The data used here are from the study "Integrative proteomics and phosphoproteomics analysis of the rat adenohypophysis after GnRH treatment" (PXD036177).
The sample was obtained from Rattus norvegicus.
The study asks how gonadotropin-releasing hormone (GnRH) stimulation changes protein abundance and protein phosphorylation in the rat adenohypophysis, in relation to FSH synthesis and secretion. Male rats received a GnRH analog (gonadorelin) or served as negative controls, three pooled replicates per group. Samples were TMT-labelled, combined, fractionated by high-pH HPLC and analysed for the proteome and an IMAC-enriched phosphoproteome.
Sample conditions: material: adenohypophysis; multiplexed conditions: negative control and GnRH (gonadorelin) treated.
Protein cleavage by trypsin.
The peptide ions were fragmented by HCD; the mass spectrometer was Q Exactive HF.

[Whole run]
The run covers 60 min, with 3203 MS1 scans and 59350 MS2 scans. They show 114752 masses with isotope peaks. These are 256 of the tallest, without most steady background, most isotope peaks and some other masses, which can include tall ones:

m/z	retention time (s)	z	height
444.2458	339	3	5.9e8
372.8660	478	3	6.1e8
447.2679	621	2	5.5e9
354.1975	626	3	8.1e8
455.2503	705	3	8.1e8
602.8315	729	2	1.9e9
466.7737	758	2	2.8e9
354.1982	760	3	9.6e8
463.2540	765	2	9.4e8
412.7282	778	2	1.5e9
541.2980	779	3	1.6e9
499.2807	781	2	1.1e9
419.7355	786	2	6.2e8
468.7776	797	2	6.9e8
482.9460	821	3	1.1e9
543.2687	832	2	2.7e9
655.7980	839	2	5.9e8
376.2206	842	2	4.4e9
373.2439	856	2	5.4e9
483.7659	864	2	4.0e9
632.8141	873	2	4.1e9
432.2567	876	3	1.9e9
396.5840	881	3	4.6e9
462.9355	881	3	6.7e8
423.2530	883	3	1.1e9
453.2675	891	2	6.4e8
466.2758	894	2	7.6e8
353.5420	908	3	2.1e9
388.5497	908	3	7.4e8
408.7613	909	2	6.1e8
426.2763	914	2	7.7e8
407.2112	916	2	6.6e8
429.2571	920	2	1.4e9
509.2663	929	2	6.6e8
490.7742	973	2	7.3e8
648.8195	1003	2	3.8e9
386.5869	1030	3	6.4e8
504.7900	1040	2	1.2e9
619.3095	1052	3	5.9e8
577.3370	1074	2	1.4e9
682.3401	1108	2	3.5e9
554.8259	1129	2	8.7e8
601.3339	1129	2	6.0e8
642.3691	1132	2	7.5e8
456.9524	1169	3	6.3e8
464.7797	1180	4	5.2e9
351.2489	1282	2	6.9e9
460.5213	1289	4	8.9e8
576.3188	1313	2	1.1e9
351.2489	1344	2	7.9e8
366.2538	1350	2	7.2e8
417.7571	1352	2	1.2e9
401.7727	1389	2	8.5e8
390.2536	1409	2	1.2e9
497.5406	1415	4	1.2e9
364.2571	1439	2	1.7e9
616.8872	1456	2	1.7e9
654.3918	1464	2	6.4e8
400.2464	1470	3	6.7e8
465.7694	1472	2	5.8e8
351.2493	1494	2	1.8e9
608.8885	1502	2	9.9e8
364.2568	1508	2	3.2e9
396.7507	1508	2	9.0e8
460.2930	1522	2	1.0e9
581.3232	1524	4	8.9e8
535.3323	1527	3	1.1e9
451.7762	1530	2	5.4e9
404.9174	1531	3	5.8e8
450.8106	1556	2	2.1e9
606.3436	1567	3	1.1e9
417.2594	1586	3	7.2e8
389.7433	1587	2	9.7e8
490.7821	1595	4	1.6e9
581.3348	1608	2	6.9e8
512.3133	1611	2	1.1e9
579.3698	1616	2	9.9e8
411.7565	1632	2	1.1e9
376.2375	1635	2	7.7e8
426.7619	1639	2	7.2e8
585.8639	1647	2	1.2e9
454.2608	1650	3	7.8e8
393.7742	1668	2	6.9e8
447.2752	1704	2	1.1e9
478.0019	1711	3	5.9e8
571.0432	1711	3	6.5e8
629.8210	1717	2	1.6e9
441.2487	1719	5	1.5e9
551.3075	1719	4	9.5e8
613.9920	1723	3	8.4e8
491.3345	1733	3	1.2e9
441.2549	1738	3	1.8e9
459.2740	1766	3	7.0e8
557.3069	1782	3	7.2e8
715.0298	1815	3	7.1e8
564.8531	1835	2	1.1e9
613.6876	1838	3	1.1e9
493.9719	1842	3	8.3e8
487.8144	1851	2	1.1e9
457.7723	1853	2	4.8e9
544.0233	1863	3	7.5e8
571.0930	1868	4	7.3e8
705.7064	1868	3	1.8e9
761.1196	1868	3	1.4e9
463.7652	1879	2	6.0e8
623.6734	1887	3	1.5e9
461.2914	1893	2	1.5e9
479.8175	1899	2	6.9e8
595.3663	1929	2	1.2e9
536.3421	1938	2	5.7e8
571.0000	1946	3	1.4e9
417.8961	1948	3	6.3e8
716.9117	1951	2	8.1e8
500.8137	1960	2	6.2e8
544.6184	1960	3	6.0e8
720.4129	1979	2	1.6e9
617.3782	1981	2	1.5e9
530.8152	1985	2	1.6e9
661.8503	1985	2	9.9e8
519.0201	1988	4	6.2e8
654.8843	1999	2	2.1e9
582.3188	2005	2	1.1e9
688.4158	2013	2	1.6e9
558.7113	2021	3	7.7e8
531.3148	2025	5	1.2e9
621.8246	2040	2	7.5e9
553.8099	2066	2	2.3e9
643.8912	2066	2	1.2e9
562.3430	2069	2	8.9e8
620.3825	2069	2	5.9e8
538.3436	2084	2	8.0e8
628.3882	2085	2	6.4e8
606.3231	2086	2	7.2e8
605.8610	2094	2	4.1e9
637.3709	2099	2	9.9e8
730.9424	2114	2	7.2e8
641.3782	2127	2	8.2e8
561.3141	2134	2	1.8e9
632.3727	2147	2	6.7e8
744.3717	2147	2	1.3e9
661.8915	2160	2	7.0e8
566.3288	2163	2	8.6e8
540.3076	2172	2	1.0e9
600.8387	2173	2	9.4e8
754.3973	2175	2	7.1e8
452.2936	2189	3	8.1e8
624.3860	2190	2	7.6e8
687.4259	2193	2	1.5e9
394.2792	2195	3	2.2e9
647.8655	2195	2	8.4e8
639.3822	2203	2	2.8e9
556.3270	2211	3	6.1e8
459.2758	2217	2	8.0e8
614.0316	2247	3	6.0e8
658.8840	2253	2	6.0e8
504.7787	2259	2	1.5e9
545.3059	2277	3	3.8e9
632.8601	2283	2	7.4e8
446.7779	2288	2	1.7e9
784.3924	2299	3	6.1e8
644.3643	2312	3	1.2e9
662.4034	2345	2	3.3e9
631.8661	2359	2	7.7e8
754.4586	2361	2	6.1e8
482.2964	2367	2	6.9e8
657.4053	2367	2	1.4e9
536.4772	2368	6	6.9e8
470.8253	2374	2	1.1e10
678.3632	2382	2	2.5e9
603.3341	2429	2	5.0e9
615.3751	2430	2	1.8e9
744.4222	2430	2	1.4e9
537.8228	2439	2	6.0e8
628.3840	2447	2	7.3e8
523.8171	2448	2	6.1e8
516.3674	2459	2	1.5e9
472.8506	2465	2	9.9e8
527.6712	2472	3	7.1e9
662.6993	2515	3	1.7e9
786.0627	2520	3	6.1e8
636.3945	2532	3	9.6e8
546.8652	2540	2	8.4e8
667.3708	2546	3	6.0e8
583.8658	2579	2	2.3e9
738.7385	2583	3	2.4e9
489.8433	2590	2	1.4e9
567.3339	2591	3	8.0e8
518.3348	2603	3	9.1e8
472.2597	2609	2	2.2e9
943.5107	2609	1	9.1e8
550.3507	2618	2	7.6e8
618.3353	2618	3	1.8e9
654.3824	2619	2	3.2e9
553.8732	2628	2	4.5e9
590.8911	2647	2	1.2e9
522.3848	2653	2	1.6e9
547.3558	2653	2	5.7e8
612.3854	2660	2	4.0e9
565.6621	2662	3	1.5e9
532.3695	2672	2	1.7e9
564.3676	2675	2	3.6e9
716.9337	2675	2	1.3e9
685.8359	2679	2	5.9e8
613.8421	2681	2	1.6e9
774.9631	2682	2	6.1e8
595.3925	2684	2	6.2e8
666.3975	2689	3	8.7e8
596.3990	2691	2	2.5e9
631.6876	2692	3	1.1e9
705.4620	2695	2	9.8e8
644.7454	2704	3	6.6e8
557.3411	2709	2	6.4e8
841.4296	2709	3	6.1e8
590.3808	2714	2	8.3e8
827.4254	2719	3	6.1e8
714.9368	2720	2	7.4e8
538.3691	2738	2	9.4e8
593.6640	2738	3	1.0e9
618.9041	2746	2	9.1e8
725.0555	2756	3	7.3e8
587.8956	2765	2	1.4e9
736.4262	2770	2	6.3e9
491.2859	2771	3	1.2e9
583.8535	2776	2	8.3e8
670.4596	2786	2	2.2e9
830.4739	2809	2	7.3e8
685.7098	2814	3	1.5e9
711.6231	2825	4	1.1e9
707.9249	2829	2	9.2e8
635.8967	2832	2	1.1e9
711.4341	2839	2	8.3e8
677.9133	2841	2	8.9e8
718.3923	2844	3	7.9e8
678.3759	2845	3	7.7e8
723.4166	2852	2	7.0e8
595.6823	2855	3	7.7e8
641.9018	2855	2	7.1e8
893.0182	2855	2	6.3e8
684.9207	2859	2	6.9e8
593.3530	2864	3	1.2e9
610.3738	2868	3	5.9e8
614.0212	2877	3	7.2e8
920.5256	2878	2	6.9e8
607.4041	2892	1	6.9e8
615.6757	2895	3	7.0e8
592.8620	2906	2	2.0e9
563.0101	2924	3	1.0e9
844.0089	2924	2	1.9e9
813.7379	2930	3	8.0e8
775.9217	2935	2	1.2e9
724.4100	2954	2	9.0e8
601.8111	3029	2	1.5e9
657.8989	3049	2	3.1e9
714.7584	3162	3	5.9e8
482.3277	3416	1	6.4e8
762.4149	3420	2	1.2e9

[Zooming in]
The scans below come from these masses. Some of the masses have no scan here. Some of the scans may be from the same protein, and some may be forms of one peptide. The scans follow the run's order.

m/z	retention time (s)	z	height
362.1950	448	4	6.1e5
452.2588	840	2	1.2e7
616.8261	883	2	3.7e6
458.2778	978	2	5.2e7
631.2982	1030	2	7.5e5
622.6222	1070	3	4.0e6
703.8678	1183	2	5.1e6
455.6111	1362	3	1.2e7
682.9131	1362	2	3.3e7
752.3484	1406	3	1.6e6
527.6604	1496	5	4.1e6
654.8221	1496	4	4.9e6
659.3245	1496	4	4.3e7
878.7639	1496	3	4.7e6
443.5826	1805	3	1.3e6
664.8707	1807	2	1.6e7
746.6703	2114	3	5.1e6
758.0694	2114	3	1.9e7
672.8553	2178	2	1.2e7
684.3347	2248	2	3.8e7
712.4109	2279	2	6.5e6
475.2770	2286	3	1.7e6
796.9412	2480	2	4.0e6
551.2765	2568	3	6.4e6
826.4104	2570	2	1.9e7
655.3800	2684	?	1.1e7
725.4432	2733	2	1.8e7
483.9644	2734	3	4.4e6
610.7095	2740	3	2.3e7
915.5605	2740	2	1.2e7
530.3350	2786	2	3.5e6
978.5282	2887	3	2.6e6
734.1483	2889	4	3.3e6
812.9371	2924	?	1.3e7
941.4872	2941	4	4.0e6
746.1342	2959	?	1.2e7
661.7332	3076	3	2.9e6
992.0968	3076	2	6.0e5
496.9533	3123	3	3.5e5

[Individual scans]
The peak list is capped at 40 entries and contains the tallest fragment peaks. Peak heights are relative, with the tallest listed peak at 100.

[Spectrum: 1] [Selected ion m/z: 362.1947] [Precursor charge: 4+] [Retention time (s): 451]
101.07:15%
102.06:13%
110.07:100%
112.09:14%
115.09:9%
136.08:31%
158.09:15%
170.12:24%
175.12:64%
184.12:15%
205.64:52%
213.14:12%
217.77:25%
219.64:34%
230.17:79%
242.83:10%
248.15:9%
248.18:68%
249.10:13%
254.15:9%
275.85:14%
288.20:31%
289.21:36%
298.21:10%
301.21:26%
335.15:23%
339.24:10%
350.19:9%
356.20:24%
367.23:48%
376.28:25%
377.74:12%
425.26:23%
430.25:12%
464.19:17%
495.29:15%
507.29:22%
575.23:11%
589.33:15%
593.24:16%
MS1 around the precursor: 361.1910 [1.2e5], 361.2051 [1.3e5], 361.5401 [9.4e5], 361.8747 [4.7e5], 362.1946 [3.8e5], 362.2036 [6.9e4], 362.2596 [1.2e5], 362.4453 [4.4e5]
Putative IDs: not identified

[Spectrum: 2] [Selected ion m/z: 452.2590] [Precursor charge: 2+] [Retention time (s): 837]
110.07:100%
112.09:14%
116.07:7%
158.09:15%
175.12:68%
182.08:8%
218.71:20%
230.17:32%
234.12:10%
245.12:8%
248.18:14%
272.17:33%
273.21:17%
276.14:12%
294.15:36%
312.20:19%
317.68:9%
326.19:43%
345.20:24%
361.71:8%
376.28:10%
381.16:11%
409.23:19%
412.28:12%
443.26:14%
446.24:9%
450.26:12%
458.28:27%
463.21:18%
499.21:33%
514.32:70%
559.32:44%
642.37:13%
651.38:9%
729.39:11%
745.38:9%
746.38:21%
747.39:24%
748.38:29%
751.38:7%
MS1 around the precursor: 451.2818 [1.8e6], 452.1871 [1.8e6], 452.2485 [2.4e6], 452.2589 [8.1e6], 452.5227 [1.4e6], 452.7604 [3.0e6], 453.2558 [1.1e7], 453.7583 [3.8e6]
Putative IDs: no confident match

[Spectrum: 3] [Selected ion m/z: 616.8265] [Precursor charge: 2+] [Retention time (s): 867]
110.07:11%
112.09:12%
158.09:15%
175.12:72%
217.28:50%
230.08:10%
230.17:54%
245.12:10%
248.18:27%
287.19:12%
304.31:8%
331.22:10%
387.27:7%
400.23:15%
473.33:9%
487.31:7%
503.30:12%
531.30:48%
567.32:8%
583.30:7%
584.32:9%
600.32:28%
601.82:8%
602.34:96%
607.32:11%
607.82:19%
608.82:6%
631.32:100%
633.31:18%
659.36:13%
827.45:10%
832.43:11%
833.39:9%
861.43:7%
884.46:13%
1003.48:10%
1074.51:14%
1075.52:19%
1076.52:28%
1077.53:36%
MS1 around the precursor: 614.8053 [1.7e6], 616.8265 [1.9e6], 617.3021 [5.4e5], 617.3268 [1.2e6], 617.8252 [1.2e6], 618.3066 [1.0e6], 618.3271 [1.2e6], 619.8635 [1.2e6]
Putative IDs:
1) [TMT6plex]-GLSDGPAGSSR: 0.99
Protein: Threonylcarbamoyl-AMP synthase (Yrdc, Q499R4)
Identified fragments:
112.09: R-NH3 immonium
158.09: y1-NH3
175.12: y1
230.17: cleaved tag
245.12: y2-NH3
287.19: b1
487.31: b3
602.34: b4
607.82: p-H2O^2
631.32: y7
659.36: b5
827.45: b7
884.46: b8

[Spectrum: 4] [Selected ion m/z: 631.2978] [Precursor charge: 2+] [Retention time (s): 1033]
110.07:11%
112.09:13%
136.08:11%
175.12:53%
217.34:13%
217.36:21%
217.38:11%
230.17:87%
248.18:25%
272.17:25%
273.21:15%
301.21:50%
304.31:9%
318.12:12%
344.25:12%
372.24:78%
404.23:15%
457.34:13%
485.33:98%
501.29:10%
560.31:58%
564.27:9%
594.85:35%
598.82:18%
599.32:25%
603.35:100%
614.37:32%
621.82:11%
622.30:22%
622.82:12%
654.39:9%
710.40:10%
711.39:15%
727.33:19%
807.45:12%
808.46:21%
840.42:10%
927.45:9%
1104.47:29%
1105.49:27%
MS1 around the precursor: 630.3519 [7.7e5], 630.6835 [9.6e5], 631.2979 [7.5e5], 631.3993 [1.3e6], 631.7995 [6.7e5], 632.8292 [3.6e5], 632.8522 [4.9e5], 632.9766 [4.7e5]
Putative IDs:
1) [TMT6plex]-SSC[Carbamidomethyl]YISC[Carbamidomethyl]R: 0.99
Protein: Senataxin (Setx, A0A8I5ZYQ6)
Identified fragments:
112.09: R-NH3 immonium
136.08: Y immonium
175.12: y1
230.17: cleaved tag
318.12: y2-NH3
404.23: b2
564.27: b3
622.30: p-H2O^2
727.33: b4
840.42: b5
927.45: b6

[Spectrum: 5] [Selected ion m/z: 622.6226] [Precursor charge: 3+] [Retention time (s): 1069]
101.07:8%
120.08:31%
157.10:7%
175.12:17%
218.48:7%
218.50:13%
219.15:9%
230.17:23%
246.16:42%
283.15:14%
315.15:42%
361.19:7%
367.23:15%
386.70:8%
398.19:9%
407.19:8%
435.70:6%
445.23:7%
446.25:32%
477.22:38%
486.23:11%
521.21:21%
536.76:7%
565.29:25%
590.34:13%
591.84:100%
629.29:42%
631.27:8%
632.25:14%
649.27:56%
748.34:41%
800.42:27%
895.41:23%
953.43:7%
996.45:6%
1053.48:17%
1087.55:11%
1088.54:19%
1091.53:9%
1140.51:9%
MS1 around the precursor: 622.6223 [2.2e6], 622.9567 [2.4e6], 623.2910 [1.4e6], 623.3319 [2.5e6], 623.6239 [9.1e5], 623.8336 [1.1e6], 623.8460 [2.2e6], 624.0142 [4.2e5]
Putative IDs:
1) [TMT6plex]-HM[Oxidation]DPSGTFVQC[Carbamidomethyl]DAR: 0.99
Protein: Proteasome subunit alpha type-5 (Psma5, P34064)
Identified fragments:
101.07: Q immonium
120.08: F immonium
175.12: y1
230.17: cleaved tag
246.16: y2
315.15: b3^2
361.19: y3
367.23: b1
398.19: b5-H2O^2
407.19: b5^2
435.70: b6^2
477.22: b7-H2O^2
486.23: b7^2
521.21: y4
565.29: b3-CH4SO
629.29: b3
631.27: y5-H2O
632.25: y5-NH3
649.27: y5
748.34: y6
895.41: y7
953.43: b7-H2O
996.45: y8
1053.48: y9
1140.51: y10

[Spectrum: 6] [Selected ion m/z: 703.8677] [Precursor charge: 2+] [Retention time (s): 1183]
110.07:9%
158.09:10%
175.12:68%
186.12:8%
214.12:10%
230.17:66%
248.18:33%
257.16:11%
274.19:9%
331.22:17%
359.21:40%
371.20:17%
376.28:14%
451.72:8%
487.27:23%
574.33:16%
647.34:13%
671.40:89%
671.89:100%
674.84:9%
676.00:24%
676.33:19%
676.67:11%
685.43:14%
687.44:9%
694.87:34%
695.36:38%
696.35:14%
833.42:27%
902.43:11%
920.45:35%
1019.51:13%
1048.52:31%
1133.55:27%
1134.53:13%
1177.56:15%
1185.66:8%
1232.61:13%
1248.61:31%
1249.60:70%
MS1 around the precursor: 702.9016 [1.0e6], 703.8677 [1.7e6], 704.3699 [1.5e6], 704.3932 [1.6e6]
Putative IDs:
1) [TMT6plex]-EQSQMSVNVR: 0.99
Protein: Threonine--tRNA ligase, mitochondrial (Tars2, Q68FW7)
Identified fragments:
158.09: y1-NH3
175.12: y1
186.12: internal-VN-CO
214.12: internal-VN
230.17: cleaved tag
257.16: y2-NH3
274.19: y2
331.22: a1
359.21: b1
371.20: y3-NH3
487.27: b2
574.33: y5
694.87: p-H2O^2
695.36: p-NH3^2
902.43: b6-H2O
1019.51: b7
1048.52: y9
1133.55: b8
1232.61: b9

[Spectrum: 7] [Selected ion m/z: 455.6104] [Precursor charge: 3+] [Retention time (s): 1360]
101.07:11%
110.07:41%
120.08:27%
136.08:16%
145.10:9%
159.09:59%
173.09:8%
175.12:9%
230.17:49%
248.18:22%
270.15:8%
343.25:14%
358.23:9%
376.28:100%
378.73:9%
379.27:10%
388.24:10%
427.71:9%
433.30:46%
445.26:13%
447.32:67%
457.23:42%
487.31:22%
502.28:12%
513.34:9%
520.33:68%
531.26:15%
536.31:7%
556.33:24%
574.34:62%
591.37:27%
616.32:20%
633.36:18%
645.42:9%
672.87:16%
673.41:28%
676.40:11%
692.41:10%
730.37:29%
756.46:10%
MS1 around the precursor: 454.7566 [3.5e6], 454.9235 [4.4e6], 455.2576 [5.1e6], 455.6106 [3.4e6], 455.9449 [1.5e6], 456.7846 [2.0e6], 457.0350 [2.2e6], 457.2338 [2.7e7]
Putative IDs:
1) [TMT6plex]-GTVSVTASGK[TMT6plex]: 0.99
Protein: Plasminogen (Plg, Q01177)
Identified fragments:
145.10: internal-TA-CO
173.09: internal-TA
230.17: cleaved tag
376.28: y1
388.24: b2
433.30: y2
487.31: b3
520.33: y3
556.33: b4-H2O
574.34: b4
591.37: y4
645.42: a5
673.41: b5
692.41: y5
756.46: b6-H2O

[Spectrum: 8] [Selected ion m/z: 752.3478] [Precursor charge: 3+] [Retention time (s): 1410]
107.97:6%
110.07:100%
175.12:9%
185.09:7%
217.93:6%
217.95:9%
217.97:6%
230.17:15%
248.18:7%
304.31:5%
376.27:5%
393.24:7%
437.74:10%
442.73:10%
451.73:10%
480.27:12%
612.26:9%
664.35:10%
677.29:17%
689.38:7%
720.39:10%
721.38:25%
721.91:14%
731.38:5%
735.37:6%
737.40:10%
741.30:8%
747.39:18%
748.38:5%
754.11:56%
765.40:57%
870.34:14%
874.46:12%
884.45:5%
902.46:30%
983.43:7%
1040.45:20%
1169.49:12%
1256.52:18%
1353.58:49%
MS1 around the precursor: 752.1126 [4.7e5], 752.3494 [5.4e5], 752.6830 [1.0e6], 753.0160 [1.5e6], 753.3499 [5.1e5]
Putative IDs:
1) [TMT6plex]-YSPSTHPSEGLEENYC[Carbamidomethyl]R: 0.99
Protein: Plasminogen (Plg, Q01177)
Identified fragments:
110.07: H immonium
175.12: y1
185.09: internal-SP
230.17: cleaved tag
393.24: b1
442.73: b6-H2O^2
451.73: b6^2
480.27: b2
612.26: y4
664.35: b4
677.29: y11^2
737.40: a5
741.30: y5
747.39: b5-H2O
765.40: b5
870.34: y6
874.46: a6
884.45: b6-H2O
902.46: b6
983.43: y7
1040.45: y8
1169.49: y9
1256.52: y10
1353.58: y11

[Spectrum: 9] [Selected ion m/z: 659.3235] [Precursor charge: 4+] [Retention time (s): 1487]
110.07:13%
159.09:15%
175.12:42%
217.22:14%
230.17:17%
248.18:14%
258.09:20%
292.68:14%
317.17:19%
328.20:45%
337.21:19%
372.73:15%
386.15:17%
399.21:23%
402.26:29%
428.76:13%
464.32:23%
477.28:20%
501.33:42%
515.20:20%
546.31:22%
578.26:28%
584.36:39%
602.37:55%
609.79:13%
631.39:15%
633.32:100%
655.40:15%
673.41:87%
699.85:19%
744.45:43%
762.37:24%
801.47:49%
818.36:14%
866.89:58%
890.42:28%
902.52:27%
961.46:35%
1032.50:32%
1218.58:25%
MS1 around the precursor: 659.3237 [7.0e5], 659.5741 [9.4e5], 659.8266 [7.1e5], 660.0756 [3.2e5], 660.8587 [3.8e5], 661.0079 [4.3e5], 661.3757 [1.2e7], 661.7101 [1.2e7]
Putative IDs:
1) [TMT6plex]-TAVTAAGTPC[Carbamidomethyl]QEWAAQEPHSHR: 0.99
Protein: Plasminogen (Plg, Q01177)
Identified fragments:
110.07: H immonium
159.09: W immonium
175.12: y1
230.17: cleaved tag
317.17: y5^2
386.15: internal-PC[Carbamidomethyl]Q
399.21: y3
402.26: b2
501.33: b3
515.20: internal-PC[Carbamidomethyl]QE
578.26: y14^3
584.36: b4-H2O
602.37: b4
609.79: y10^2
633.32: y5
655.40: b5-H2O
673.41: b5
744.45: b6
762.37: y6
801.47: b7
818.36: y13^2
866.89: y14^2
890.42: y7
902.52: b8
961.46: y8
1032.50: y9
1218.58: y10

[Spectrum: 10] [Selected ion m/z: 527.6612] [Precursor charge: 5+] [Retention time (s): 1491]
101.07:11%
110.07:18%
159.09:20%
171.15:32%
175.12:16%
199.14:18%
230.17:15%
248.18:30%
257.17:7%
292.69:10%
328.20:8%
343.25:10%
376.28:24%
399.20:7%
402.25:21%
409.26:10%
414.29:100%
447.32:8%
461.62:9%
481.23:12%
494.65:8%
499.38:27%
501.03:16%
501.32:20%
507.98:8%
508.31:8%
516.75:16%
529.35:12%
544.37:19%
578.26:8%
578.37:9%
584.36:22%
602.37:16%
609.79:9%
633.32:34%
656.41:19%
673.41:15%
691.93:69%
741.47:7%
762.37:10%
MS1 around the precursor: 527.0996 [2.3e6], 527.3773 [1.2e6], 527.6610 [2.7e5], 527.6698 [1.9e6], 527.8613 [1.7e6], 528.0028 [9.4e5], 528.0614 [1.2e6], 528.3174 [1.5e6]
Same neutral mass as scan 9, in a different charge state and at about the same time. The peaks in common include that scan's b4, b5, y1, y3, y5, y6, y10^2 and y14^3.
Putative IDs:
1) [TMT6plex]-TAVTAAGTPC[Carbamidomethyl]QEWAAQEPHSHR: 0.99
Protein: Plasminogen (Plg, Q01177)
Identified fragments:
101.07: Q immonium
110.07: H immonium
159.09: W immonium
175.12: y1
230.17: cleaved tag
399.20: y3
402.25: b2
481.23: y8^2
501.32: b3
516.75: y9^2
578.26: y14^3
584.36: b4-H2O
602.37: b4
609.79: y10^2
633.32: y5
673.41: b5
762.37: y6

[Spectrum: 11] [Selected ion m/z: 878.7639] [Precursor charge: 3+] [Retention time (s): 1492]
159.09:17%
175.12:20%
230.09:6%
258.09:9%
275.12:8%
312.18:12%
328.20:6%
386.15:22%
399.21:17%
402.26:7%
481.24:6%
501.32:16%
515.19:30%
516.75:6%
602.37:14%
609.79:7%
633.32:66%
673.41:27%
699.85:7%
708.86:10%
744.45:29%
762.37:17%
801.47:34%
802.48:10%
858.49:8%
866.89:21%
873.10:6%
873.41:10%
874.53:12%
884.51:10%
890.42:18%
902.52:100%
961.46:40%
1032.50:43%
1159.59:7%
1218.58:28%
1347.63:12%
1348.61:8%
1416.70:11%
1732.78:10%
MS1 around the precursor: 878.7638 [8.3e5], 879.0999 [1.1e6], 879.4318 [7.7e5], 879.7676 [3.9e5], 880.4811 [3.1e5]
Same neutral mass as scan 10, at another charge and at about the same time. Shared peaks include scan 10's b5, y1, y3, y5, y6, y8^2, y9^2 and y10^2.
Putative IDs:
1) [TMT6plex]-TAVTAAGTPC[Carbamidomethyl]QEWAAQEPHSHR: 0.99
Protein: Plasminogen (Plg, Q01177)
Identified fragments:
159.09: W immonium
175.12: y1
230.09: internal-PC[Carbamidomethyl]-CO
258.09: internal-PC[Carbamidomethyl]
312.18: y2
386.15: internal-PC[Carbamidomethyl]Q
399.21: y3
402.26: b2
481.24: y8^2
501.32: b3
515.19: internal-PC[Carbamidomethyl]QE
516.75: y9^2
602.37: b4
609.79: y10^2
633.32: y5
673.41: b5
744.45: b6
762.37: y6
801.47: b7
866.89: y14^2
874.53: a8
884.51: b8-H2O
890.42: y7
902.52: b8
961.46: y8
1032.50: y9
1159.59: b10
1218.58: y10
1347.63: y11
1416.70: b12
1732.78: y14

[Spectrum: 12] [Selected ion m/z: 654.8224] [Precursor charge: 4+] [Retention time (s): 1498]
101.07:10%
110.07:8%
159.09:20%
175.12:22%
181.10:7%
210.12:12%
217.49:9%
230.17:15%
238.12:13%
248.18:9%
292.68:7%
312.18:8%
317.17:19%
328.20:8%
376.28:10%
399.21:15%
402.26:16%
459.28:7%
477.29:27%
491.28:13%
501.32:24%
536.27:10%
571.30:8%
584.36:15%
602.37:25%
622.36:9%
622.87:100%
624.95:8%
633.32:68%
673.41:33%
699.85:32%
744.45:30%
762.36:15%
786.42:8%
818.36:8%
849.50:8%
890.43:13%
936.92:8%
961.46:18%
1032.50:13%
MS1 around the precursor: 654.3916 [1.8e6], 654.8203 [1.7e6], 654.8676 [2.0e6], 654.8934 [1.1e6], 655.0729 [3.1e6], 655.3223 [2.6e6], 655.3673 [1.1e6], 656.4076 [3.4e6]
Against scan 9, this peptide measures about 18.00 Da lighter. The peaks in common include scan 9's y3, y5, y5^2, y6, y7, y8, y9 and y13^2.
Putative IDs:
1) [TMT6plex]-TAVTAAGT[Dehydrated]PC[Carbamidomethyl]QEWAAQEPHSHR: 0.85
Protein: Plasminogen (Plg, Q01177)
Identified fragments:
101.07: Q immonium
110.07: H immonium
159.09: W immonium
175.12: y1
181.10: internal-T[Dehydrated]P
230.17: cleaved tag
238.12: internal-GT[Dehydrated]P
312.18: y2
317.17: y5^2
399.21: y3
402.26: b2
501.32: b3
536.27: y4
584.36: b4-H2O
602.37: b4
624.95: y16^3
633.32: y5
673.41: b5
744.45: b6
762.36: y6
818.36: y13^2
890.43: y7
936.92: y16^2
961.46: y8
1032.50: y9

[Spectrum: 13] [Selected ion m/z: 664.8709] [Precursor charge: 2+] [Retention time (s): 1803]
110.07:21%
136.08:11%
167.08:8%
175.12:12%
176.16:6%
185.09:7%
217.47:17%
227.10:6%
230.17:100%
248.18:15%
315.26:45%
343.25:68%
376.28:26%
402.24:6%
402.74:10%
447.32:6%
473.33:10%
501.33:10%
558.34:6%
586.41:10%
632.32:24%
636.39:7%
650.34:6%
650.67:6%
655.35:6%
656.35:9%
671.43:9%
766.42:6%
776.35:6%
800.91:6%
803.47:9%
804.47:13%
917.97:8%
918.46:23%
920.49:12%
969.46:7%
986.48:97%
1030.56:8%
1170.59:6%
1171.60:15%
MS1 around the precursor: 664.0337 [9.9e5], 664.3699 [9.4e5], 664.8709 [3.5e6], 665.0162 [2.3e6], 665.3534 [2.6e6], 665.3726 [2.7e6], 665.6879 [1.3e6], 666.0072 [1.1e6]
Putative IDs:
1) [TMT6plex]-IPLNNGVGC[Carbamidomethyl]R: 0.90
Protein: Endoplasmic reticulum-Golgi intermediate compartment protein (Ergic1, A0ABK0LBR7)
Identified fragments:
175.12: y1
230.17: cleaved tag
315.26: a1
343.25: b1
656.35: p-NH3^2
776.35: y7
969.46: y9-NH3
986.48: y9

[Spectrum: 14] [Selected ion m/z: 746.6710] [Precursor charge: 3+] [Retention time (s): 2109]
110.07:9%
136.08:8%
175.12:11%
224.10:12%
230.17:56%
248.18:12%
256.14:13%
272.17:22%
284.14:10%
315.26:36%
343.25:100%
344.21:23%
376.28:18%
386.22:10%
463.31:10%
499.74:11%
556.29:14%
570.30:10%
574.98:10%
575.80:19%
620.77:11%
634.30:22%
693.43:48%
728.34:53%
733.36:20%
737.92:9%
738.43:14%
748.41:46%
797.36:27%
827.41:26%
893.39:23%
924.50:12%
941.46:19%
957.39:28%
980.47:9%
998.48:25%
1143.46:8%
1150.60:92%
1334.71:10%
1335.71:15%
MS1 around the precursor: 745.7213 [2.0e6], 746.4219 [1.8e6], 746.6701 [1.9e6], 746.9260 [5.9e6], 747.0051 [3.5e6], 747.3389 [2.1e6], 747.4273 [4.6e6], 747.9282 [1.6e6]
Putative IDs:
1) [TMT6plex]-NPDGDVNGPWC[Carbamidomethyl]YTM[Oxidation]NPR: 0.99
Protein: Plasminogen (Plg, Q01177)
Identified fragments:
136.08: Y immonium
175.12: y1
230.17: cleaved tag
272.17: y2
344.21: b1
386.22: y3
556.29: b3
570.30: y5-CH4SO
620.77: y9^2
634.30: y5
728.34: b5
733.36: y6-CH4SO
797.36: y6
827.41: b6
893.39: y7-CH4SO
941.46: b7
957.39: y7
980.47: b8-H2O
998.48: b8

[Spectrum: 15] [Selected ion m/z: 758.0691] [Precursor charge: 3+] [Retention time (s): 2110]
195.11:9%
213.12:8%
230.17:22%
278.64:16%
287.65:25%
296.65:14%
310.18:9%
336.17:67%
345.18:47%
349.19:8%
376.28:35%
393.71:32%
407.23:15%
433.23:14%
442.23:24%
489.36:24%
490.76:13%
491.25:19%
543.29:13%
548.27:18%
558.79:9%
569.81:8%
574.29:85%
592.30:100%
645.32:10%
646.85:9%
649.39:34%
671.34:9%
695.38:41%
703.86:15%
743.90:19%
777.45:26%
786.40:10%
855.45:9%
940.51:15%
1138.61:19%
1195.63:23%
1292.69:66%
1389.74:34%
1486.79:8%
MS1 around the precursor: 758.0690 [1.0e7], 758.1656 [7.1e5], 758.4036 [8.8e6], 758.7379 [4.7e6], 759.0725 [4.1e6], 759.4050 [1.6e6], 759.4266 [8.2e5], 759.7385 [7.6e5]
Putative IDs:
1) [TMT6plex]-C[Carbamidomethyl]TTPPPPPGPTYQC[Carbamidomethyl]LK[TMT6plex]: 0.99
Protein: Plasminogen (Plg, Q01177)
Identified fragments:
195.11: internal-PP
230.17: cleaved tag
349.19: internal-PPPG
376.28: y1
489.36: y2
491.25: b2
543.29: internal-PPPPPG
569.81: y7^2
574.29: b3-H2O
592.30: b3
646.85: y9^2
649.39: y3
671.34: b4-H2O
695.38: y10^2
743.90: y11^2
777.45: y4
786.40: b5
940.51: y5
1138.61: y7
1195.63: y8
1292.69: y9
1389.74: y10
1486.79: y11

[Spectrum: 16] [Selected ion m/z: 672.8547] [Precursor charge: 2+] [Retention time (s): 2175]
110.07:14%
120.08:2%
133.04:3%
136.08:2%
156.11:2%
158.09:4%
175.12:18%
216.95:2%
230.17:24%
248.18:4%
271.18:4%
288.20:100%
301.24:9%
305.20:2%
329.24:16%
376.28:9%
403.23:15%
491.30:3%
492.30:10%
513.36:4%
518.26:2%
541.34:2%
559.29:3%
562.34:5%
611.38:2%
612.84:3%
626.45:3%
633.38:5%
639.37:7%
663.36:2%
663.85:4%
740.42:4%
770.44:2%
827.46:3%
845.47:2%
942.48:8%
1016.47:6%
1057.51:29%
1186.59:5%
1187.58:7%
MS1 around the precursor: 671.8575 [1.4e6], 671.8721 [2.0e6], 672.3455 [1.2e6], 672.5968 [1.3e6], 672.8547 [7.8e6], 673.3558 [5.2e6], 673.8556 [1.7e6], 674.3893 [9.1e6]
Putative IDs:
1) [TMT6plex]-VYFTSN[Deamidated]DIR: 0.99
Protein: Coxsackie virus and adenovirus receptor-like 1 (Cxadrl1, G3V9H2)
Identified fragments:
120.08: F immonium
136.08: Y immonium
158.09: y1-NH3
175.12: y1
230.17: cleaved tag
271.18: y2-NH3
288.20: y2
301.24: a1
329.24: b1
403.23: y3
492.30: b2
518.26: y4
611.38: a3
639.37: b3
663.85: p-H2O^2
740.42: b4
827.46: b5
942.48: b6
1016.47: y8
1057.51: b7

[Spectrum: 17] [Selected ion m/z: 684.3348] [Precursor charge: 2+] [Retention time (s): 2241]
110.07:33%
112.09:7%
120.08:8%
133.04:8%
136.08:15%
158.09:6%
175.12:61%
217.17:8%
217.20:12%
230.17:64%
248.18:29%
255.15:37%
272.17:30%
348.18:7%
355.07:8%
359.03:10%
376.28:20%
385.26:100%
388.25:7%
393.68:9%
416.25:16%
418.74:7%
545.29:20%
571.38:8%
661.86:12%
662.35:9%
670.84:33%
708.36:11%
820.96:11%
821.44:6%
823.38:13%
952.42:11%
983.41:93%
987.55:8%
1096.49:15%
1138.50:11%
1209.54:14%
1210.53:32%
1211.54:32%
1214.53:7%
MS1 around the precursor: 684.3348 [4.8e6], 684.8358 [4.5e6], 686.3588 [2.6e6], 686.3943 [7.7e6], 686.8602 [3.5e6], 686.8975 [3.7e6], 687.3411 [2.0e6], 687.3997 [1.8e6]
Putative IDs:
1) [TMT6plex]-WEYC[Carbamidomethyl]DIPR: 0.99
Protein: Plasminogen (Plg, Q01177)
Identified fragments:
112.09: R-NH3 immonium
133.04: C(cam) immonium
136.08: Y immonium
158.09: y1-NH3
175.12: y1
230.17: cleaved tag
255.15: y2-NH3
272.17: y2
385.26: y3
388.25: a1
416.25: b1
545.29: b2
708.36: b3
823.38: y6
952.42: y7
983.41: b5
1096.49: b6

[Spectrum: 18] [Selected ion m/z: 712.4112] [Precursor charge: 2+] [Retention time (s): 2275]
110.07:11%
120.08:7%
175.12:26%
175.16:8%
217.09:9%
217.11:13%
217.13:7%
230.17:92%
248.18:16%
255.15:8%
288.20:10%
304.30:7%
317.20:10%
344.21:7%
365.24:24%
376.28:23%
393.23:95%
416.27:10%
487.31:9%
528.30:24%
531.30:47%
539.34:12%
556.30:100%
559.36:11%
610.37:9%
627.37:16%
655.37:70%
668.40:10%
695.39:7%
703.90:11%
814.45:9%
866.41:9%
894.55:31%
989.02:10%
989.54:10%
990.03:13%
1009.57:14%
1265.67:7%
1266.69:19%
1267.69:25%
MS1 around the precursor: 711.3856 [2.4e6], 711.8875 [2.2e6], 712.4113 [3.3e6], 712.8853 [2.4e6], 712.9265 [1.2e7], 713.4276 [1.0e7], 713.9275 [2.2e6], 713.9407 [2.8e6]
Putative IDs:
1) [TMT6plex]-NLVEELPQPR: 0.90
Protein: Large ribosomal subunit protein uL13m (Mrpl13, F7FDQ1)
Identified fragments:
175.12: y1
230.17: cleaved tag
255.15: y2-NH3
344.21: b1
539.34: b3-NH3
610.37: y5
703.90: p-NH3^2
814.45: b5

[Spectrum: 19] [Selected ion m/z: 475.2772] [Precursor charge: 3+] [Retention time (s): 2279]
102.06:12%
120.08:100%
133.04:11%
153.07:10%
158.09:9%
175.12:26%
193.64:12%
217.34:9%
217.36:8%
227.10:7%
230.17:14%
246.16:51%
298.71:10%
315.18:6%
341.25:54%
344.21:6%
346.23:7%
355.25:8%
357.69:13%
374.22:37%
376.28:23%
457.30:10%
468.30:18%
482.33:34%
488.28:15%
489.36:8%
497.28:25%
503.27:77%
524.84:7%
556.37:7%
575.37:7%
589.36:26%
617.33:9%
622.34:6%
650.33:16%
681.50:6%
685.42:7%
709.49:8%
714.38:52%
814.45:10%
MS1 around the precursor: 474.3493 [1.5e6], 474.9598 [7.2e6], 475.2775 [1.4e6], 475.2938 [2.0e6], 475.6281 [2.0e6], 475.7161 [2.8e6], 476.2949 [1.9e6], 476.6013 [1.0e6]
Same neutral mass as scan 18, in a different charge state and at about the same time. The peaks in common include scan 18's b1, b5 and y1.
Putative IDs:
1) [TMT6plex]-NLVEELPQPR: 0.90
Protein: Large ribosomal subunit protein uL13m (Mrpl13, F7FDQ1)
Identified fragments:
102.06: E immonium
158.09: y1-NH3
175.12: y1
230.17: cleaved tag
344.21: b1
497.28: y4
556.37: b3
814.45: b5
Another precursor seems to contribute: [TMT6plex]-RIPIPELEAR, charge 3, m/z 474.96; its peaks: y2 246.16, y4 488.28, y5 617.33, b4 709.49, y6 714.38

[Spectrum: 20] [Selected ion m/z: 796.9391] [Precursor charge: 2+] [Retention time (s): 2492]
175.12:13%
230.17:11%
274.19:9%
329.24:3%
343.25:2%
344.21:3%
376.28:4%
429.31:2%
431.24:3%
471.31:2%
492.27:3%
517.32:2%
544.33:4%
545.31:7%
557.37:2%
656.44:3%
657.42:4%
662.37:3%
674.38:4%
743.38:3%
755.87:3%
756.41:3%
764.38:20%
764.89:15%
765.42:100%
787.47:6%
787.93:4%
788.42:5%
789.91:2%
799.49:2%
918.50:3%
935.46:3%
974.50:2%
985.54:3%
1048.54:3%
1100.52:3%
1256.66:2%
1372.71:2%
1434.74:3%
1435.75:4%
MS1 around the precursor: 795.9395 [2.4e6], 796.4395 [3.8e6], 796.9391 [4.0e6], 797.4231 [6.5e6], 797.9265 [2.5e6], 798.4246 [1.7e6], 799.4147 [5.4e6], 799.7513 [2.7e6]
Putative IDs:
1) [TMT6plex]-NSILGPLYSQDR at M+1: 0.80
Protein: Actin-histidine N-methyltransferase (Setd3, G3V6U9), if the peptide is right
Identified fragments:
175.12: y1
230.17: cleaved tag
344.21: b1
431.24: b2
544.33: b3
657.42: b4
787.93: p-NH3^2
788.42: p-NH3^2 isotope
935.46: y8
1048.54: y9

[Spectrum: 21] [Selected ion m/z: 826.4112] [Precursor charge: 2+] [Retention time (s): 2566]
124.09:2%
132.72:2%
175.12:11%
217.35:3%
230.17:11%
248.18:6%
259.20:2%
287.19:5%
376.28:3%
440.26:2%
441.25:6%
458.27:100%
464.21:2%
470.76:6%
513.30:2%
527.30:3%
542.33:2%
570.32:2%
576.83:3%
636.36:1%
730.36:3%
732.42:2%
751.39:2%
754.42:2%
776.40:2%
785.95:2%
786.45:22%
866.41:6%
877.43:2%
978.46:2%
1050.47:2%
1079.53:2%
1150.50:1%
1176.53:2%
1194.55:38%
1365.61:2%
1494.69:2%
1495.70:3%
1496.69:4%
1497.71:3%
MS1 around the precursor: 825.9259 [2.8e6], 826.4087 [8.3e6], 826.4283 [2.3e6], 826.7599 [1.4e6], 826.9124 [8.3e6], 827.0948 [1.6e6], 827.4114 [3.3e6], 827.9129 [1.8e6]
Putative IDs:
1) [TMT6plex]-GPWC[Carbamidomethyl]FTTDPSVR: 0.99
Protein: Plasminogen (Plg, Q01177)
Identified fragments:
175.12: y1
230.17: cleaved tag
259.20: a1
287.19: b1
440.26: y4-H2O
441.25: y4-NH3
458.27: y4
542.33: a3
570.32: b3
730.36: b4
877.43: b5
978.46: b6
1079.53: b7
1176.53: b8-H2O
1194.55: b8
1365.61: y11

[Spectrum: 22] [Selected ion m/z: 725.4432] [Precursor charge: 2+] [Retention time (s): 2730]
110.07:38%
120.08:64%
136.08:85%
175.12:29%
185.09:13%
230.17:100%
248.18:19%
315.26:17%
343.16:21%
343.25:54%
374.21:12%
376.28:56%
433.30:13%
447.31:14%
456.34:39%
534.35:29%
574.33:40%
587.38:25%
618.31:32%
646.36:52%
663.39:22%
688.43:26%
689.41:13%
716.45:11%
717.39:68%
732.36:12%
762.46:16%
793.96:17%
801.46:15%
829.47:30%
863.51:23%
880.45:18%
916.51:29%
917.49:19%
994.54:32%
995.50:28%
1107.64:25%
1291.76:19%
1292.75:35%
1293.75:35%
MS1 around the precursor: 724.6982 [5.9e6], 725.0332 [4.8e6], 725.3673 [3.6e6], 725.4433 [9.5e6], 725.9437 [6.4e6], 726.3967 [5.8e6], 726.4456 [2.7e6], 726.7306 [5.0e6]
Putative IDs:
1) [TMT6plex]-LLMTVESAK[TMT6plex]: 0.99
Protein: Actin-histidine N-methyltransferase (Setd3, G3V6U9)
Identified fragments:
230.17: cleaved tag
315.26: a1
343.25: b1
376.28: y1
447.31: y2
456.34: b2
534.35: y3
587.38: b3
646.36: y4-NH3
663.39: y4
688.43: b4
762.46: y5
863.51: y6
994.54: y7
1107.64: y8
Another precursor seems to contribute: [TMT6plex]-TSIDAYDNFDNISLAQR, charge 3, m/z 724.70; its peaks: y1 175.12, y3 374.21, y5 574.33, b5 717.39, y7 801.46

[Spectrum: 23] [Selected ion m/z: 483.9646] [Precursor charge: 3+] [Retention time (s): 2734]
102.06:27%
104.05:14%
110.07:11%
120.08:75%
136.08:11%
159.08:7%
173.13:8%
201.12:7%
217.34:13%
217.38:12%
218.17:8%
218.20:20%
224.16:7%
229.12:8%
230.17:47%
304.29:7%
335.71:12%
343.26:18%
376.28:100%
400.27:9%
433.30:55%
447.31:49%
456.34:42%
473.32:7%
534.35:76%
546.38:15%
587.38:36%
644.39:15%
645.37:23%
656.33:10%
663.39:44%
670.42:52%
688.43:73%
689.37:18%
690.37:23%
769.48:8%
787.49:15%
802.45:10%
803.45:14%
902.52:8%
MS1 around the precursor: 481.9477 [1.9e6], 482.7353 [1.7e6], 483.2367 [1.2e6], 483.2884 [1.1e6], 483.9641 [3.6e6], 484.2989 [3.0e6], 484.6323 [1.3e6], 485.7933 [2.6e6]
The same neutral mass as scan 22, in a different charge state and at about the same time. Shared peaks include scan 22's b1, b2, b3, b4, y1, y2, y3 and y4.
Putative IDs:
1) [TMT6plex]-LLMTVESAK[TMT6plex]: 0.99
Protein: Actin-histidine N-methyltransferase (Setd3, G3V6U9)
Identified fragments:
102.06: E immonium
104.05: M immonium
159.08: internal-SA
173.13: internal-TV-CO
201.12: internal-TV
224.16: y2^2
229.12: internal-VE
230.17: cleaved tag
343.26: b1
376.28: y1
447.31: y2
456.34: b2
534.35: y3
587.38: b3
645.37: y4-H2O
663.39: y4
670.42: b4-H2O
688.43: b4
769.48: b5-H2O
787.49: b5

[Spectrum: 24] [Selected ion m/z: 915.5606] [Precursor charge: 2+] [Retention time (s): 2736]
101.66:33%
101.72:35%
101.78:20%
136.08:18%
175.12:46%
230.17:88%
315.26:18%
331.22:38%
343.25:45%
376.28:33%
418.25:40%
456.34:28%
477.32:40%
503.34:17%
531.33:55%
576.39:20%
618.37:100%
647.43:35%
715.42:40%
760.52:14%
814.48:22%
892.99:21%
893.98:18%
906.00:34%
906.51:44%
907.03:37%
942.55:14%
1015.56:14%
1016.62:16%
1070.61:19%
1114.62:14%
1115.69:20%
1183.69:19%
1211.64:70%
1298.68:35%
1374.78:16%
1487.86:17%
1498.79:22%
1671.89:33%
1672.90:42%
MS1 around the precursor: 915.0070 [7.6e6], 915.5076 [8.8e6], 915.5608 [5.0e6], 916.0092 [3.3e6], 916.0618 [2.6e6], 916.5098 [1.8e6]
Putative IDs:
1) [TMT6plex]-ILGSDVQQIAVTK[TMT6plex]: 0.99
Protein: Plasminogen (Plg, Q01177)
Identified fragments:
230.17: cleaved tag
315.26: a1
343.25: b1
376.28: y1
456.34: b2
477.32: y2
576.39: y3
647.43: y4
715.42: b5
760.52: y5
814.48: b6
942.55: b7
1070.61: b8
1183.69: b9
1374.78: y11
1487.86: y12

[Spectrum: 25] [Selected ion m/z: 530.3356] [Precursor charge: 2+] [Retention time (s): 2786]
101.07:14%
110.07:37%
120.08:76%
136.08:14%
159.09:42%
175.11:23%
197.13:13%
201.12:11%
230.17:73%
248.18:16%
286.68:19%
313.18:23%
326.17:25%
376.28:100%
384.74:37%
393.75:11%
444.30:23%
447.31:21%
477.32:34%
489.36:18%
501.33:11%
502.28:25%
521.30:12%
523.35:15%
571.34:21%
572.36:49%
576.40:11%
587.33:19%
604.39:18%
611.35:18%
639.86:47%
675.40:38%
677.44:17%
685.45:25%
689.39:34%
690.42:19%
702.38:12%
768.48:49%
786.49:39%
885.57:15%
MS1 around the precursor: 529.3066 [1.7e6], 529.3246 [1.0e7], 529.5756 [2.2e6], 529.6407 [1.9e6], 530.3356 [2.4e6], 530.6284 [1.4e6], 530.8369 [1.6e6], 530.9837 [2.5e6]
Putative IDs:
1) [TMT6plex]-TIQLTVVG: 0.75
Protein: Coxsackie virus and adenovirus receptor-like 1 (Cxadrl1, G3V9H2), if the peptide is right
Identified fragments:
101.07: Q immonium
175.11: y2
230.17: cleaved tag
444.30: b2
572.36: b3
685.45: b4
768.48: b5-H2O
786.49: b5
885.57: b6

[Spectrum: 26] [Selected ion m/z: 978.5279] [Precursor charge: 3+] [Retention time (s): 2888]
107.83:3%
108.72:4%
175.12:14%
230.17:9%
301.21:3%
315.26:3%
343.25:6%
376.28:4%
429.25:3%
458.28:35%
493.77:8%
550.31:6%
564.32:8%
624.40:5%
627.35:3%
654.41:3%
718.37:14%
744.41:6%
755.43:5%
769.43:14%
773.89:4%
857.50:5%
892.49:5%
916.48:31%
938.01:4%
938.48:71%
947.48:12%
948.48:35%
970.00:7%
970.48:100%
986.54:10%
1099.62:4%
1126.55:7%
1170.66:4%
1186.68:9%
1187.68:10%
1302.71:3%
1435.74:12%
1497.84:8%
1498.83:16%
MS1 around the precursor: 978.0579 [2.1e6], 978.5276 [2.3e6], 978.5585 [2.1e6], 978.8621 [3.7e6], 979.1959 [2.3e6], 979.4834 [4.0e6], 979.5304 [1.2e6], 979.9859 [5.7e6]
Putative IDs:
1) [TMT6plex]-LN[Deamidated]ATNIELATVQPGQNFHMFTK[TMT6plex]: 0.98
Protein: Proteasome subunit alpha type-5 (Psma5, P34064)
Identified fragments:
230.17: cleaved tag
315.26: a1
343.25: b1
376.28: y1
458.28: b2
624.40: y3
718.37: y10^2
744.41: b5
755.43: y4
773.89: y11-NH3^2
857.50: b6
892.49: y5
986.54: b7
1099.62: b8
1170.66: b9
1435.74: y10
1498.83: b12

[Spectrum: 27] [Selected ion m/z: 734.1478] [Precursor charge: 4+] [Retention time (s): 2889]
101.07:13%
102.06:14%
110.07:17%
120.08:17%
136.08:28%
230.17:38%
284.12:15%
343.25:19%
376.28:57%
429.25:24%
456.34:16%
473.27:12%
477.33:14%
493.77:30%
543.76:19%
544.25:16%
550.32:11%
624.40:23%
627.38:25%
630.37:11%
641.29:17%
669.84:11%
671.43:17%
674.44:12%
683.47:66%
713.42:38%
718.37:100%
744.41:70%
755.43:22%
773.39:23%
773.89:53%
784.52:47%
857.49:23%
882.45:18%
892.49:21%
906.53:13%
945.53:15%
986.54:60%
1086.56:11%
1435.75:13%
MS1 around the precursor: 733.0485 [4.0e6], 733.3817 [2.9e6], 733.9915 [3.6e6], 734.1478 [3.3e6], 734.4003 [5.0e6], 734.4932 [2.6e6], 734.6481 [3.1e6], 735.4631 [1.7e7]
The same neutral mass as scan 26, at another charge and at about the same time. Recurring here: that scan's b6, b7, y1, y3, y4, y5, y10 and y10^2.
Putative IDs:
1) [TMT6plex]-LN[Deamidated]ATNIELATVQPGQNFHMFTK[TMT6plex]: 0.85
2) [TMT6plex]-LNATN[Deamidated]IELATVQPGQNFHMFTK[TMT6plex]: 0.10
The peaks do not settle the modification site.
Protein: Proteasome subunit alpha type-5 (Psma5, P34064)
Identified fragments, taking the likeliest candidate:
101.07: Q immonium
102.06: E immonium
110.07: H immonium
120.08: F immonium
230.17: cleaved tag
343.25: b1
376.28: y1
477.33: y2
544.25: internal-PGQNF
624.40: y3
630.37: b4
669.84: y9^2
718.37: y10^2
744.41: b5
755.43: y4
773.39: y11-H2O^2
773.89: y11-NH3^2
857.49: b6
892.49: y5
986.54: b7
1435.75: y10

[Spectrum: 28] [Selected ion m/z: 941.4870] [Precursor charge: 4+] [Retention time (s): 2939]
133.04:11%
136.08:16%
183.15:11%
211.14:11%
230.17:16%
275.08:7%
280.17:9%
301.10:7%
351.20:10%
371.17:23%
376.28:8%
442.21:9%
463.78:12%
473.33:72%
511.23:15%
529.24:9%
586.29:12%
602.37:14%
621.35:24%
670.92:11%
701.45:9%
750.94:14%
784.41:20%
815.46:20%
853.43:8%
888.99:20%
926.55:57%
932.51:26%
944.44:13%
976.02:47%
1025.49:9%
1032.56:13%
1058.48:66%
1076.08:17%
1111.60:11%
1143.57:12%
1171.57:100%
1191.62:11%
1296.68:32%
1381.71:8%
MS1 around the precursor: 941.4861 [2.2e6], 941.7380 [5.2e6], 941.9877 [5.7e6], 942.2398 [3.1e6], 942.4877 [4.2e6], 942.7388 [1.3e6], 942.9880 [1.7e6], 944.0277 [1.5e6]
Putative IDs:
1) [TMT6plex]-LYDYC[Carbamidomethyl]NIPLC[Carbamidomethyl]ASLSSFEC[Carbamidomethyl]GK[TMT6plex]PQVEPK[TMT6plex]: 0.99
Protein: Plasminogen (Plg, Q01177)
Identified fragments:
133.04: C(cam) immonium
136.08: Y immonium
183.15: internal-IP-CO
211.14: internal-IP
230.17: cleaved tag
275.08: internal-C[Carbamidomethyl]N
371.17: internal-PLC[Carbamidomethyl]
376.28: y1
442.21: internal-PLC[Carbamidomethyl]A
463.78: y6^2
473.33: y2
529.24: internal-PLC[Carbamidomethyl]AS
602.37: y3
621.35: b3
670.92: y8^2
701.45: y4
750.94: y9^2
784.41: b4
815.46: y10^2
888.99: y11^2
926.55: y6
932.51: y12^2
944.44: b5
976.02: y13^2
1032.56: y14^2
1058.48: b6
1076.08: y15^2
1111.60: y16^2
1143.57: a7
1171.57: b7
1191.62: y17^2
1296.68: y19^2
1381.71: b9

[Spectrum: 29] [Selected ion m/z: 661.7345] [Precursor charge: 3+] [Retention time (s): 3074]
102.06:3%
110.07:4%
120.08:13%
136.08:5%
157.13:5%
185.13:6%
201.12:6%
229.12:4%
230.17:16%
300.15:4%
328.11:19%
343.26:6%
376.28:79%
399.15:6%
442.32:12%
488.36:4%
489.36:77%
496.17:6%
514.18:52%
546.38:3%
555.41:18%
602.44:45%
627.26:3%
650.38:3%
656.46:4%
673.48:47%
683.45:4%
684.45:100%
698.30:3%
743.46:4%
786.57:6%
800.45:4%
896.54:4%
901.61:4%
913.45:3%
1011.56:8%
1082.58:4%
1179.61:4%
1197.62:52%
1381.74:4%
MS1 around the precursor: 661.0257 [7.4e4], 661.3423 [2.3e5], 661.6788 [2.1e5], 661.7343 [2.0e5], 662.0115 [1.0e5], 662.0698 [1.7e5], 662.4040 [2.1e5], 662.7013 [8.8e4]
Putative IDs:
1) [TMT6plex]-LVLEPN[Deamidated]DADIALLK[TMT6plex]: 0.95
Protein: Plasminogen (Plg, Q01177)
Identified fragments:
102.06: E immonium
157.13: internal-IA-CO
185.13: internal-IA
201.12: internal-DI-CO
229.12: internal-DI
230.17: cleaved tag
300.15: internal-ADI
328.11: internal-PN[Deamidated]D
343.26: b1
376.28: y1
399.15: internal-PN[Deamidated]DA
442.32: b2
489.36: y2
514.18: internal-PN[Deamidated]DAD
555.41: b3
602.44: y3
627.26: internal-PN[Deamidated]DADI
650.38: y10^2
656.46: y4-NH3
673.48: y4
684.45: b4
786.57: y5
1011.56: b7
1179.61: b9-H2O
1197.62: b9
1381.74: b11

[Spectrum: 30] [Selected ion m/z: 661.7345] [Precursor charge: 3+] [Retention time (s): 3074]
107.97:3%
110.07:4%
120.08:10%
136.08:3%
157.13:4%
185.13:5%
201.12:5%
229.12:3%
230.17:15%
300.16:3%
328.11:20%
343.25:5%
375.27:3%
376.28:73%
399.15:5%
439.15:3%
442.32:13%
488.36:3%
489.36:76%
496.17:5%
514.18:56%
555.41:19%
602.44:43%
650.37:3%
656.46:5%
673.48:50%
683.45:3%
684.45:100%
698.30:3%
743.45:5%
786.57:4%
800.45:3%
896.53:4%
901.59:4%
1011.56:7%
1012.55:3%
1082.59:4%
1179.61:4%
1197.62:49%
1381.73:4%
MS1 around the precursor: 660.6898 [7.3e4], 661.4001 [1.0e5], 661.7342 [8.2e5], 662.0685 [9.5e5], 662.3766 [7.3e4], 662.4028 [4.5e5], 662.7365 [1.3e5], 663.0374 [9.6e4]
The same precursor as scan 29 and at about the same time. Recurring here: that scan's b7, b9, y1, y2, y3, y4, y5 and y10^2.
Putative IDs:
1) [TMT6plex]-LVLEPN[Deamidated]DADIALLK[TMT6plex]: 0.95
Protein: Plasminogen (Plg, Q01177)
Identified fragments:
157.13: internal-IA-CO
185.13: internal-IA
201.12: internal-DI-CO
229.12: internal-DI
230.17: cleaved tag
300.16: internal-ADI
328.11: internal-PN[Deamidated]D
343.25: b1
376.28: y1
399.15: internal-PN[Deamidated]DA
442.32: b2
489.36: y2
514.18: internal-PN[Deamidated]DAD
555.41: b3
602.44: y3
650.37: y10^2
656.46: y4-NH3
673.48: y4
684.45: b4
786.57: y5
896.53: b6
901.59: y6
1011.56: b7
1082.59: b8
1179.61: b9-H2O
1197.62: b9

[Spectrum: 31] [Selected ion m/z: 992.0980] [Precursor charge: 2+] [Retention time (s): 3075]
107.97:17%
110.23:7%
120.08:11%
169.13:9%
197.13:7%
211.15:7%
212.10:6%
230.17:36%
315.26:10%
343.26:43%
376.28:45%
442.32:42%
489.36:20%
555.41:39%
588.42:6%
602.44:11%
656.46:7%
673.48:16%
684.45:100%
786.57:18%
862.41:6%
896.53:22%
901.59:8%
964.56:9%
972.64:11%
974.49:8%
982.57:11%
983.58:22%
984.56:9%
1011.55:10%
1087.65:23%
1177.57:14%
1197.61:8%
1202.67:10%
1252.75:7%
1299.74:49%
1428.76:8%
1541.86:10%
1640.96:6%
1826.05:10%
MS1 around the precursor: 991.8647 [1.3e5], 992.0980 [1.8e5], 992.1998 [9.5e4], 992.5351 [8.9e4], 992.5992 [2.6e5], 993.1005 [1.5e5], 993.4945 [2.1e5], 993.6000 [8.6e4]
Same neutral mass as scan 29, in a different charge state and at about the same time. Recurring here: scan 29's b4, b7, b9, y1, y2, y3, y4 and y5.
Putative IDs:
1) [TMT6plex]-LVLEPN[Deamidated]DADIALLK[TMT6plex]: 0.99
Protein: Plasminogen (Plg, Q01177)
Identified fragments:
230.17: cleaved tag
315.26: a1
343.26: b1
376.28: y1
442.32: b2
489.36: y2
555.41: b3
602.44: y3
656.46: y4-NH3
673.48: y4
684.45: b4
786.57: y5
896.53: b6
901.59: y6
972.64: y7
983.58: p-NH3^2
1011.55: b7
1087.65: y8
1197.61: b9
1202.67: y9
1299.74: y10
1428.76: y11
1541.86: y12

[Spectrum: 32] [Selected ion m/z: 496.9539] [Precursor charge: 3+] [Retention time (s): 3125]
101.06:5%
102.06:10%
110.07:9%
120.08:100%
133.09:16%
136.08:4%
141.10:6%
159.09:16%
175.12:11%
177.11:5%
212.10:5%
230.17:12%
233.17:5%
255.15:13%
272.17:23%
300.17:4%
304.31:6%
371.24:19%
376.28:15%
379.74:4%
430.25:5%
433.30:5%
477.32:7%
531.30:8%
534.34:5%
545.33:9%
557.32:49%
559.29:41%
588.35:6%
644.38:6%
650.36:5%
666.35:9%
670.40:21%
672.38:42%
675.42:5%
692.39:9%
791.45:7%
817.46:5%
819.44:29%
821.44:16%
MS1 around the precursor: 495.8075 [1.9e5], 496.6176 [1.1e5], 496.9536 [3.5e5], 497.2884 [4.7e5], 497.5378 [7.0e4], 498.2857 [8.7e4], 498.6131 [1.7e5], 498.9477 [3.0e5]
Putative IDs:
1) [TMT6plex]-AEELFLWVPR: 0.99
Protein: Actin-histidine N-methyltransferase (Setd3, G3V6U9)
Identified fragments:
102.06: E immonium
120.08: F immonium
159.09: W immonium
175.12: y1
230.17: cleaved tag
255.15: y2-NH3
272.17: y2
300.17: internal-LW
371.24: y3
430.25: b2
531.30: a3
557.32: y4
559.29: b3
644.38: a4
670.40: y5
672.38: b4
791.45: a5
817.46: y6
819.44: b5

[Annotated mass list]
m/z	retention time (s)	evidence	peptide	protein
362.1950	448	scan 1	unknown	-
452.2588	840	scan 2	unknown	-
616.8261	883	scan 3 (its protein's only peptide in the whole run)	[TMT6plex]-GLSDGPAGSSR	Yrdc (rests on one peptide)
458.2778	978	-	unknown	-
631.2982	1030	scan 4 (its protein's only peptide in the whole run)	[TMT6plex]-SSC[Carbamidomethyl]YISC[Carbamidomethyl]R	Setx (rests on one peptide)
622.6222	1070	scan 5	[TMT6plex]-HM[Oxidation]DPSGTFVQC[Carbamidomethyl]DAR	Psma5
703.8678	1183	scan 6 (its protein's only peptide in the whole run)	[TMT6plex]-EQSQMSVNVR	Tars2 (rests on one peptide)
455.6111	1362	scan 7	[TMT6plex]-GTVSVTASGK[TMT6plex]	Plg
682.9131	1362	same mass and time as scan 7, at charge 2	[TMT6plex]-GTVSVTASGK[TMT6plex]	Plg
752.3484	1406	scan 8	[TMT6plex]-YSPSTHPSEGLEENYC[Carbamidomethyl]R	Plg
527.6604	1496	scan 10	[TMT6plex]-TAVTAAGTPC[Carbamidomethyl]QEWAAQEPHSHR	Plg
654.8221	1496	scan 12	[TMT6plex]-TAVTAAGT[Dehydrated]PC[Carbamidomethyl]QEWAAQEPHSHR	Plg
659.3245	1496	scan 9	[TMT6plex]-TAVTAAGTPC[Carbamidomethyl]QEWAAQEPHSHR	Plg
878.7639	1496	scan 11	[TMT6plex]-TAVTAAGTPC[Carbamidomethyl]QEWAAQEPHSHR	Plg
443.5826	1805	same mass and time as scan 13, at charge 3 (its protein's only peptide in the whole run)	[TMT6plex]-IPLNNGVGC[Carbamidomethyl]R	Ergic1 (rests on one peptide)
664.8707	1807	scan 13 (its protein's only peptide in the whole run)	[TMT6plex]-IPLNNGVGC[Carbamidomethyl]R	Ergic1 (rests on one peptide)
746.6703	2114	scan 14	[TMT6plex]-NPDGDVNGPWC[Carbamidomethyl]YTM[Oxidation]NPR	Plg
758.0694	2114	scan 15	[TMT6plex]-C[Carbamidomethyl]TTPPPPPGPTYQC[Carbamidomethyl]LK[TMT6plex]	Plg
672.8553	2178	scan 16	[TMT6plex]-VYFTSN[Deamidated]DIR	Cxadrl1
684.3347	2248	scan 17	[TMT6plex]-WEYC[Carbamidomethyl]DIPR	Plg
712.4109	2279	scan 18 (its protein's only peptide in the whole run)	[TMT6plex]-NLVEELPQPR	Mrpl13 (rests on one peptide)
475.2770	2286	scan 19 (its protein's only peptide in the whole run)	[TMT6plex]-NLVEELPQPR	Mrpl13 (rests on one peptide)
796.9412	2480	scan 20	[TMT6plex]-NSILGPLYSQDR at M+1 (uncertain)	Setd3, if the peptide is right
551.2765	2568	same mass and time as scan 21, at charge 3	[TMT6plex]-GPWC[Carbamidomethyl]FTTDPSVR	Plg
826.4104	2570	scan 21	[TMT6plex]-GPWC[Carbamidomethyl]FTTDPSVR	Plg
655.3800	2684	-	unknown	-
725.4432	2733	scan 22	[TMT6plex]-LLMTVESAK[TMT6plex]	Setd3
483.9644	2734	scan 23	[TMT6plex]-LLMTVESAK[TMT6plex]	Setd3
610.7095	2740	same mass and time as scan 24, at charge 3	[TMT6plex]-ILGSDVQQIAVTK[TMT6plex]	Plg
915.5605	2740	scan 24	[TMT6plex]-ILGSDVQQIAVTK[TMT6plex]	Plg
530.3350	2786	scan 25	[TMT6plex]-TIQLTVVG (uncertain)	Cxadrl1, if the peptide is right
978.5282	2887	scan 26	[TMT6plex]-LN[Deamidated]ATNIELATVQPGQNFHMFTK[TMT6plex]	Psma5
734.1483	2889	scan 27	[TMT6plex]-LN[Deamidated]ATNIELATVQPGQNFHMFTK[TMT6plex] (site uncertain)	Psma5
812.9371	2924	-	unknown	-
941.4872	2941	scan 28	[TMT6plex]-LYDYC[Carbamidomethyl]NIPLC[Carbamidomethyl]ASLSSFEC[Carbamidomethyl]GK[TMT6plex]PQVEPK[TMT6plex]	Plg
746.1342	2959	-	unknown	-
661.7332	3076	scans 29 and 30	[TMT6plex]-LVLEPN[Deamidated]DADIALLK[TMT6plex]	Plg
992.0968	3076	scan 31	[TMT6plex]-LVLEPN[Deamidated]DADIALLK[TMT6plex]	Plg
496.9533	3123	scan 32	[TMT6plex]-AEELFLWVPR	Setd3

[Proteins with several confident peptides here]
- Scans 5, 26 and 27: 2 peptides of Proteasome subunit alpha type-5 (Psma5, P34064). These scans cover residues 155-168 and 210-231 of its 241 residues.
- Scans 7, 8, 9, 10, 11, 12, 14, 15, 17, 21, 24, 28, 29, 30 and 31: 10 peptides of Plasminogen (Plg, Q01177). These scans cover residues 137-153, 254-277, 285-294, 434-445, 493-514, 533-549, 551-576 and 646-672 of its 812 residues.
- Scans 22, 23 and 32: 2 peptides of Actin-histidine N-methyltransferase (Setd3, G3V6U9). These scans cover residues 116-125 and 127-135 of its 596 residues. Scan 20 may belong here too.